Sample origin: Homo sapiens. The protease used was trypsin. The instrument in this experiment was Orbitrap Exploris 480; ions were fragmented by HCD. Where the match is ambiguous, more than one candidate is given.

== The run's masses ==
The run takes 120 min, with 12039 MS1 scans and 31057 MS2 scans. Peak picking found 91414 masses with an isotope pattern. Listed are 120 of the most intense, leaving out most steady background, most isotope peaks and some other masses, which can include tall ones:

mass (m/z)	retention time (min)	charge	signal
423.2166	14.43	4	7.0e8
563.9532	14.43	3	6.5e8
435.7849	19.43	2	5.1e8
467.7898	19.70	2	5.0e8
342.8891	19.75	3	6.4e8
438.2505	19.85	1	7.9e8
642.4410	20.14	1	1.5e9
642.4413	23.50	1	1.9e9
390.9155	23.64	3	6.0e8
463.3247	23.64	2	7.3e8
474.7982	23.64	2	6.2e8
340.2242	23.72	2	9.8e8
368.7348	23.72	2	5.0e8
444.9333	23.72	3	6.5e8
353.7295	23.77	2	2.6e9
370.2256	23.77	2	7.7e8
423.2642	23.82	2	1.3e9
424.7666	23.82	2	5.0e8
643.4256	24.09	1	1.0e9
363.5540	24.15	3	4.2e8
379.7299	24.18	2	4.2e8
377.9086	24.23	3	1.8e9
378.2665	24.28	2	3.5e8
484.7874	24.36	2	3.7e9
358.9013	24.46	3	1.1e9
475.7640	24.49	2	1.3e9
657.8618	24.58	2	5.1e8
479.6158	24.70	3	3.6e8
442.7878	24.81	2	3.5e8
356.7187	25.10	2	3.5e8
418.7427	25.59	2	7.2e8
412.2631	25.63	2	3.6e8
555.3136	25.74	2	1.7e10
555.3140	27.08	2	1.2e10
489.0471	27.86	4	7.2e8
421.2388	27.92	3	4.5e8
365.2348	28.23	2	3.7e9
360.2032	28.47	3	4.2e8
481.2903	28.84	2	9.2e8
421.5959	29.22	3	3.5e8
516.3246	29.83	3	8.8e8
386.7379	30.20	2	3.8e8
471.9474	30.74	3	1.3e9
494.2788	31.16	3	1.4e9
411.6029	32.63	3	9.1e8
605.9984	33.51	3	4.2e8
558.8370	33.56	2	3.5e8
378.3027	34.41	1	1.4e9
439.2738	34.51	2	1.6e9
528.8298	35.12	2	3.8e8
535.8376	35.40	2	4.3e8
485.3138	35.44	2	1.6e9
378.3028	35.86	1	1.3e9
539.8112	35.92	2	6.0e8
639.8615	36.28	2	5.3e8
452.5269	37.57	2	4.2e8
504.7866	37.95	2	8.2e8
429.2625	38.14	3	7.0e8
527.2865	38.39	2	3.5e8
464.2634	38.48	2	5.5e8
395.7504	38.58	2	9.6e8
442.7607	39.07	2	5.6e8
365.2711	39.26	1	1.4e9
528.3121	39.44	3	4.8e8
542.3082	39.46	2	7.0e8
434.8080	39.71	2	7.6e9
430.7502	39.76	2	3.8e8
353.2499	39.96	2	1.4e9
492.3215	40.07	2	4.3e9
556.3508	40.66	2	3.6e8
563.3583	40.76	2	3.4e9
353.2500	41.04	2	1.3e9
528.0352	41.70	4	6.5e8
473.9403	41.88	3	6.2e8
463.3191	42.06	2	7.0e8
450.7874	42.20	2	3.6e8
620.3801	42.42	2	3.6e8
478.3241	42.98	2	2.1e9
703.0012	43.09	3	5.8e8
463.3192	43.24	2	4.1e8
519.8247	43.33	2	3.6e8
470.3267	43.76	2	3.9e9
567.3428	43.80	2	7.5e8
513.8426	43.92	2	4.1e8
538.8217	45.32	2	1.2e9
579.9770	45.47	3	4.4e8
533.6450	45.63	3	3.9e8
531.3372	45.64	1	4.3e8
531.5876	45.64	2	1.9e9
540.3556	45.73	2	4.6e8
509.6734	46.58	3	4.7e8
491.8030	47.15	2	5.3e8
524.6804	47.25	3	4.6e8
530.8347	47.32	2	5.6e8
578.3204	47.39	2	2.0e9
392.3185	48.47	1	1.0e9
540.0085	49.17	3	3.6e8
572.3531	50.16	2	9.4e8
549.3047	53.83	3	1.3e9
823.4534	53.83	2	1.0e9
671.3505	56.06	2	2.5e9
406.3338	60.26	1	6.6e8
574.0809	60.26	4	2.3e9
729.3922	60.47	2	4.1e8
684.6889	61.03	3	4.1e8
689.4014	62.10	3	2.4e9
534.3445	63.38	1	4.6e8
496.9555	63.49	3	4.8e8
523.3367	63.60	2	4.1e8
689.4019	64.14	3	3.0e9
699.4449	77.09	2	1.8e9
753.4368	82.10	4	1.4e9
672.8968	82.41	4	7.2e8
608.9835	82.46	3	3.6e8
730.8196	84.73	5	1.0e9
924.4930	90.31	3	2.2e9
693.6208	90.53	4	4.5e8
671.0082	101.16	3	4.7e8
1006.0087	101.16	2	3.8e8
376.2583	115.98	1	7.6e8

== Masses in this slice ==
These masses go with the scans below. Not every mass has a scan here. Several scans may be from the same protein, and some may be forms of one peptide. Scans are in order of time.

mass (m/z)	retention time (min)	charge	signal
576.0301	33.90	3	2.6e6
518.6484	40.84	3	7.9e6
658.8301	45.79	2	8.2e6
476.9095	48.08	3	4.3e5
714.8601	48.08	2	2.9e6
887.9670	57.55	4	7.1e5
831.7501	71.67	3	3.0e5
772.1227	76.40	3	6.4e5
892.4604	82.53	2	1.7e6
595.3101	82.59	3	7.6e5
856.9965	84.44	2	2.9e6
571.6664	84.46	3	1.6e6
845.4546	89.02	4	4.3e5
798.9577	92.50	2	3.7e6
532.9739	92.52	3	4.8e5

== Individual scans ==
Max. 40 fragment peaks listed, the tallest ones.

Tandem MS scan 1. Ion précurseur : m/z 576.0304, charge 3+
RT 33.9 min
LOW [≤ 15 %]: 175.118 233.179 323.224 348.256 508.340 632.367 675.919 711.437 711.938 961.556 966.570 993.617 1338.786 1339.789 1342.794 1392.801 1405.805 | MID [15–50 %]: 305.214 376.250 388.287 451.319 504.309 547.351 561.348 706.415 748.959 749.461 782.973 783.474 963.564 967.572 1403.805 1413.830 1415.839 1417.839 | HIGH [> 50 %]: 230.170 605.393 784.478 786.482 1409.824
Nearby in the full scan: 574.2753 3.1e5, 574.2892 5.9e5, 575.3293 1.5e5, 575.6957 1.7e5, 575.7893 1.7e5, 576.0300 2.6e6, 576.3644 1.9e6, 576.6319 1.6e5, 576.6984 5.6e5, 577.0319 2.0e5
Identified fragments:
y1: 451.319
y2: 508.340
y3: 605.393
y8++: 675.919
b1: 376.250
b2: 504.309
b4: 632.367
b6++: 561.348
a1: 348.256
a3: 547.351
whole tag: 305.214
Proposed peptide: [TMTpro]-AQAGGK[TMTpro]PGK[TMTpro] - secure

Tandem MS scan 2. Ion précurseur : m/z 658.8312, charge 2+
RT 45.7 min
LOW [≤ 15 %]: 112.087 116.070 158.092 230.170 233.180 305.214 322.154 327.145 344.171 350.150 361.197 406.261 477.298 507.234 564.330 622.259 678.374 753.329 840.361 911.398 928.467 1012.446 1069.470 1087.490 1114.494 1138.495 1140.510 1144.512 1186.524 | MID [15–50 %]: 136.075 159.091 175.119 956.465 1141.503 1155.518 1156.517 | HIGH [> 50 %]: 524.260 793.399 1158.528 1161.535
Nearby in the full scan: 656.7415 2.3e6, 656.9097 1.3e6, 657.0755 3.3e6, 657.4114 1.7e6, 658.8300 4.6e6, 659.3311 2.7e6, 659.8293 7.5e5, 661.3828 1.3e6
Identified fragments:
y1: 175.119
y2: 361.197
y3: 524.260
y6: 753.329
y7: 840.361
y8: 911.398
b1: 406.261
b2: 477.298
b3: 564.330
b5: 678.374
b6: 793.399
b7: 956.465
y1-NH3: 158.092
y2-NH3: 344.171
y3-NH3: 507.234
y4-NH3: 622.259
a7: 928.467
int(YW-CO): 322.154
int(YW): 350.150
imm R-NH3: 112.087
imm Y: 136.075
imm W: 159.091
whole tag: 305.214
Proposed peptide: [TMTpro]-TASGGDYWR - secure

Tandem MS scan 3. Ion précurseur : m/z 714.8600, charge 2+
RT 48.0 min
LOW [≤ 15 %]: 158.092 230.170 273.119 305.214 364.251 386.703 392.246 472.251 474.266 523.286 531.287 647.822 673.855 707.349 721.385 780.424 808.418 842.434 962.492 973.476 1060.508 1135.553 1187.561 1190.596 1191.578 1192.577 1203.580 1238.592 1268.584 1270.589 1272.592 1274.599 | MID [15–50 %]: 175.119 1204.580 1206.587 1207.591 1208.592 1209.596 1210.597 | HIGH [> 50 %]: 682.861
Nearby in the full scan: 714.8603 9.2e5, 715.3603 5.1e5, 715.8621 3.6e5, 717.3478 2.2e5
Identified fragments:
y1: 175.119
y4: 474.266
b1: 392.246
b2: 523.286
b4: 721.385
b5: 808.418
y1-NH3: 158.092
y2-NH3: 273.119
y8-CH4SO: 842.434
y9-CH4SO: 973.476
b7-CH4SO: 962.492
b9-CH4SO: 1190.596
a1: 364.251
a5: 780.424
precursor-CH4SO++: 682.861
whole tag: 305.214
Proposed peptide: [TMTpro]-SMPTSM[Oxidation]ALDR - secure

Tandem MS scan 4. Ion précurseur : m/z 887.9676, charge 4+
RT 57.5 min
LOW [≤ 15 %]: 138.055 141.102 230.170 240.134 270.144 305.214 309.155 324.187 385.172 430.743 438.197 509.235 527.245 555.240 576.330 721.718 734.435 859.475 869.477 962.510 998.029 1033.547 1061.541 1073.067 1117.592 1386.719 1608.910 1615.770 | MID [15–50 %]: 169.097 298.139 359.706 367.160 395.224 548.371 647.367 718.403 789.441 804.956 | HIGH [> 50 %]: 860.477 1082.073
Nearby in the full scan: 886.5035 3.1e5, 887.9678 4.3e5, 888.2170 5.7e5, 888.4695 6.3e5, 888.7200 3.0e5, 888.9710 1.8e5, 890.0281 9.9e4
Identified fragments:
y2: 548.371
y4: 734.435
y9: 1608.910
y9++: 804.956
y10++: 869.477
y12++: 962.510
y13++: 998.029
y14++: 1033.547
y15++: 1082.073
y15+++: 721.718
y16++: 1117.592
b3: 576.330
b4: 647.367
b5: 718.403
b6: 789.441
b7: 860.477
b13: 1386.719
y15-H2O++: 1073.067
int(AP-CO): 141.102
int(AP): 169.097
int(AAP): 240.134
int(PAE): 298.139
int(PAES): 385.172
int(PAESAA): 527.245
int(PAAGEE): 555.240
whole tag: 305.214
Proposed peptide: [TMTpro]-AAEAAAAPAESAAPAAGEEPSK[TMTpro]EEGEPK[TMTpro] - secure

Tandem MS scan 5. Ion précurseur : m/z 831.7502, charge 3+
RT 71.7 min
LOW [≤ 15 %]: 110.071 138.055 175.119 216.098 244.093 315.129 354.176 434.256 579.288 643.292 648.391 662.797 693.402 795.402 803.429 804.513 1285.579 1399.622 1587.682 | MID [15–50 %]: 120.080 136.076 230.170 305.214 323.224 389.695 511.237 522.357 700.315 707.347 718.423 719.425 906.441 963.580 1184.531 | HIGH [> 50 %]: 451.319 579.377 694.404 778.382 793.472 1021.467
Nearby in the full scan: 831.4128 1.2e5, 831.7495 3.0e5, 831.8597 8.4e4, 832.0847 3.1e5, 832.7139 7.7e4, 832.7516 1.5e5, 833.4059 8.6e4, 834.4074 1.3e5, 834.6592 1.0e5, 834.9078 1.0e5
Identified fragments:
y1: 451.319
y2: 522.357
y3: 579.377
y4: 694.404
y5: 793.472
y7: 963.580
b3: 579.288
b4: 707.347
b5: 778.382
b6: 906.441
b7: 1021.467
b8: 1184.531
b9: 1285.579
b11: 1399.622
b13: 1587.682
int(TGG): 216.098
int(QD): 244.093
int(AQD): 315.129
imm Y: 136.076
whole tag: 305.214
Proposed peptide: [TMTpro]-GGC[Carbamidomethyl]QAQDYTGGMGIVN[Deamidated]GAK[TMTpro] - secure

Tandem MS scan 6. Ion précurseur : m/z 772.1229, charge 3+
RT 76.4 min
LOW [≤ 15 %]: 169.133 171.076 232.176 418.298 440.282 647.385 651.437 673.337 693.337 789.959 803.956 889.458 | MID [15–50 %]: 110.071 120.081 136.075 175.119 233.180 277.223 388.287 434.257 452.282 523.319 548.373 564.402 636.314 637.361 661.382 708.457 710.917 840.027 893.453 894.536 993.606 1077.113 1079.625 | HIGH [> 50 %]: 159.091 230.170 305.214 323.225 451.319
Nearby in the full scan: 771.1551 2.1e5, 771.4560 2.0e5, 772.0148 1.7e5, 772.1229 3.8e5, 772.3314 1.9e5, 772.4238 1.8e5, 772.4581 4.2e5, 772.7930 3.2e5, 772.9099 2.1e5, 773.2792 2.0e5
Identified fragments:
y1: 451.319
y2: 564.402
y3: 651.437
y4: 708.457
y5: 894.536
y6: 993.606
y10++: 840.027
b1: 434.257
b3: 636.314
b4: 693.337
b6: 889.458
b7++: 661.382
b8++: 710.917
b9++: 803.956
imm W: 159.091
whole tag: 305.214
Proposed peptide: [TMTpro]-ESN[Deamidated]GPVK[TMTpro]VWGSIK[TMTpro] - secure

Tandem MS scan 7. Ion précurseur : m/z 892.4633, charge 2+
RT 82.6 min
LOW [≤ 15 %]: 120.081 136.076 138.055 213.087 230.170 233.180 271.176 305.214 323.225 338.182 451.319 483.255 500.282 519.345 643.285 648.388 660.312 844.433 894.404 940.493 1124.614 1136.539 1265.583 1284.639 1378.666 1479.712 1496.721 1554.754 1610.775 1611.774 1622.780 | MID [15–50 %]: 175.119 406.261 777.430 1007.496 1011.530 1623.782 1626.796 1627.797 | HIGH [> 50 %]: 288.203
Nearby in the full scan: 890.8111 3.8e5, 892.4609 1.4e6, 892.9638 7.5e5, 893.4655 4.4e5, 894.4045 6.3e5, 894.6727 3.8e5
Identified fragments:
y1: 175.119
y2: 288.203
y4: 500.282
y5: 660.312
y7: 844.433
y8: 1007.496
y9: 1136.539
y10: 1265.583
y11: 1378.666
b1: 406.261
b2: 519.345
b3: 648.388
b4: 777.430
b5: 940.493
b6: 1011.530
b7: 1124.614
b8: 1284.639
b10: 1496.721
y2-NH3: 271.176
y4-NH3: 483.255
y5-NH3: 643.285
int(PD): 213.087
imm Y: 136.076
whole tag: 305.214
Proposed peptide: [TMTpro]-TIEEYAIC[Carbamidomethyl]PDLR - secure

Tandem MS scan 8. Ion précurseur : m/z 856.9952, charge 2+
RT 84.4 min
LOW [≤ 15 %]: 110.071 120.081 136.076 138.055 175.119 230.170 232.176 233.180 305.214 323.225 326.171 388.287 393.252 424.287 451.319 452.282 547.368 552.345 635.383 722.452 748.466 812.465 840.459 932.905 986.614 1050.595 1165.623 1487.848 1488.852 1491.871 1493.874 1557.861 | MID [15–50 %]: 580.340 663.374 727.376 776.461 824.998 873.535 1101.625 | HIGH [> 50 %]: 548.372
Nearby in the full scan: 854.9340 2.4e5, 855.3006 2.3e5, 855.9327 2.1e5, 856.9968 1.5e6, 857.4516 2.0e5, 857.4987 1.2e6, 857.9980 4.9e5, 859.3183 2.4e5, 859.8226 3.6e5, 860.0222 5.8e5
Identified fragments:
y1: 451.319
y2: 548.372
y5: 873.535
y6: 986.614
b1: 452.282
b2: 580.340
b3: 727.376
b4: 840.459
b6: 1050.595
b7: 1165.623
b3-CH4SO: 663.374
b4-CH4SO: 776.461
b7-CH4SO: 1101.625
a1: 424.287
a2: 552.345
a4: 812.465
precursor-CH4SO++: 824.998
int(PLD): 326.171
imm F: 120.081
whole tag: 305.214
Proposed peptide: [TMTpro]-FQM[Oxidation]IPLDPK[TMTpro] - secure

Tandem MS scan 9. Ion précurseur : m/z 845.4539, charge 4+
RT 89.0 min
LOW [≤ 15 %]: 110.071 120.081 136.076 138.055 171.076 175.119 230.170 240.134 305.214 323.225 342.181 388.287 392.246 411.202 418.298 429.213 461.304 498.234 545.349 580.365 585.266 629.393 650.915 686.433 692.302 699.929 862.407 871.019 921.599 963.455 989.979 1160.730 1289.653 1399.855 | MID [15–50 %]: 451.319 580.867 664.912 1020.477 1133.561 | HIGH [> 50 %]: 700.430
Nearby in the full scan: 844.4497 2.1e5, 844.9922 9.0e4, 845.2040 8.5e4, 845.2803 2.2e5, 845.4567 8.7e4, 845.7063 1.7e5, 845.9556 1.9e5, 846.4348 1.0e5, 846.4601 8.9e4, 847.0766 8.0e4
Identified fragments:
y1: 175.119
y5: 692.302
y7: 862.407
y8: 963.455
y9: 1020.477
y10: 1133.561
y12: 1289.653
y19++: 989.979
b1: 392.246
b3: 921.599
b3++: 461.304
b5++: 545.349
b6: 1160.730
b6++: 580.867
b7++: 629.393
b8++: 664.912
b9: 1399.855
b9++: 700.430
b12++: 871.019
int(PAA): 240.134
int(PPF): 342.181
int(PPFS): 429.213
imm F: 120.081
whole tag: 305.214
Proposed peptide: [TMTpro]-SPK[TMTpro]PAAPAAPPFSSSSGVLGTGLC[Carbamidomethyl]ELDR at M+1 - secure

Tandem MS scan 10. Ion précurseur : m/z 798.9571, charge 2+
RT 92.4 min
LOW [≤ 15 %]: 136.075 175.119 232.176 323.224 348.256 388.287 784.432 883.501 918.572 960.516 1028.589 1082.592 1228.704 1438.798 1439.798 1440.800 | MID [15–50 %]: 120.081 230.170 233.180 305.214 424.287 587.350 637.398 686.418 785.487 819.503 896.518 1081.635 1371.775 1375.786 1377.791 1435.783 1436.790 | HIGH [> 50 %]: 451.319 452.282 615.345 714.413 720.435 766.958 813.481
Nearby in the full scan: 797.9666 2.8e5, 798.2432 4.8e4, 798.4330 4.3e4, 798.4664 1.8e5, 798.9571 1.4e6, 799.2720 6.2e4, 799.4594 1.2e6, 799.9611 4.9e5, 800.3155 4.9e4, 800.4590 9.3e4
Identified fragments:
y1: 451.319
y2: 637.398
y3: 784.432
y4: 883.501
b1: 452.282
b2: 615.345
b3: 714.413
b4: 813.481
b5: 960.516
y3-CH4SO: 720.435
y4-CH4SO: 819.503
y5-CH4SO: 918.572
y6-CH4SO: 1081.635
b5-CH4SO: 896.518
b6-CH4SO: 1082.592
a1: 424.287
a2: 587.350
a3: 686.418
a4: 785.487
precursor-CH4SO++: 766.958
imm F: 120.081
imm Y: 136.075
whole tag: 305.214
Proposed peptide: [TMTpro]-FYVVM[Oxidation]WK[TMTpro] - secure

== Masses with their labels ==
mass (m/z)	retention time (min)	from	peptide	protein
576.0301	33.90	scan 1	[TMTpro]-AQAGGK[TMTpro]PGK[TMTpro]	AEBP1
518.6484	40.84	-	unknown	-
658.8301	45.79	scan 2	[TMTpro]-TASGGDYWR	AEBP1
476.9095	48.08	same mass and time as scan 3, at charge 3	[TMTpro]-SMPTSM[Oxidation]ALDR	PGM5
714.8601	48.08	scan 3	[TMTpro]-SMPTSM[Oxidation]ALDR	PGM5
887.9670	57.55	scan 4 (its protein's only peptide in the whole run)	[TMTpro]-AAEAAAAPAESAAPAAGEEPSK[TMTpro]EEGEPK[TMTpro]	BASP1 (rests on one peptide)
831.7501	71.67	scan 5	[TMTpro]-GGC[Carbamidomethyl]QAQDYTGGMGIVN[Deamidated]GAK[TMTpro]	AEBP1
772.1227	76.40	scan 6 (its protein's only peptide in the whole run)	[TMTpro]-ESN[Deamidated]GPVK[TMTpro]VWGSIK[TMTpro]	SOD1 (rests on one peptide)
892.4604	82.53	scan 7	[TMTpro]-TIEEYAIC[Carbamidomethyl]PDLR	PGM5
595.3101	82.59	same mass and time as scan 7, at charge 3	[TMTpro]-TIEEYAIC[Carbamidomethyl]PDLR	PGM5
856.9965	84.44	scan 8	[TMTpro]-FQM[Oxidation]IPLDPK[TMTpro]	THBS1
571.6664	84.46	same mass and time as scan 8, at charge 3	[TMTpro]-FQM[Oxidation]IPLDPK[TMTpro]	THBS1
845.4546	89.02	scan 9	[TMTpro]-SPK[TMTpro]PAAPAAPPFSSSSGVLGTGLC[Carbamidomethyl]ELDR at M+1	TGFB1I1
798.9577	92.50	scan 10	[TMTpro]-FYVVM[Oxidation]WK[TMTpro]	THBS1 (or a close relative)
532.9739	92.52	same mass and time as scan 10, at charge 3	[TMTpro]-FYVVM[Oxidation]WK[TMTpro]	THBS1 (or a close relative)

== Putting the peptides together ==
- Scans 1, 2 and 5: 3 peptides of Adipocyte enhancer-binding protein 1 (AEBP1, Q8IUX7). These scans cover residues 69-77, 832-850 and 936-944 of its 1158 residues.
- Scans 3 and 7: 2 peptides of Phosphoglucomutase-like protein 5 (PGM5, Q15124). These scans cover residues 158-169 and 339-348 of its 567 residues.
- Scans 8 and 10: 2 peptides of Thrombospondin-1 (THBS1, P07996). These scans cover residues 960-968 and 1035-1041 of its 1170 residues. 1 of the peptides could also come from a close relative.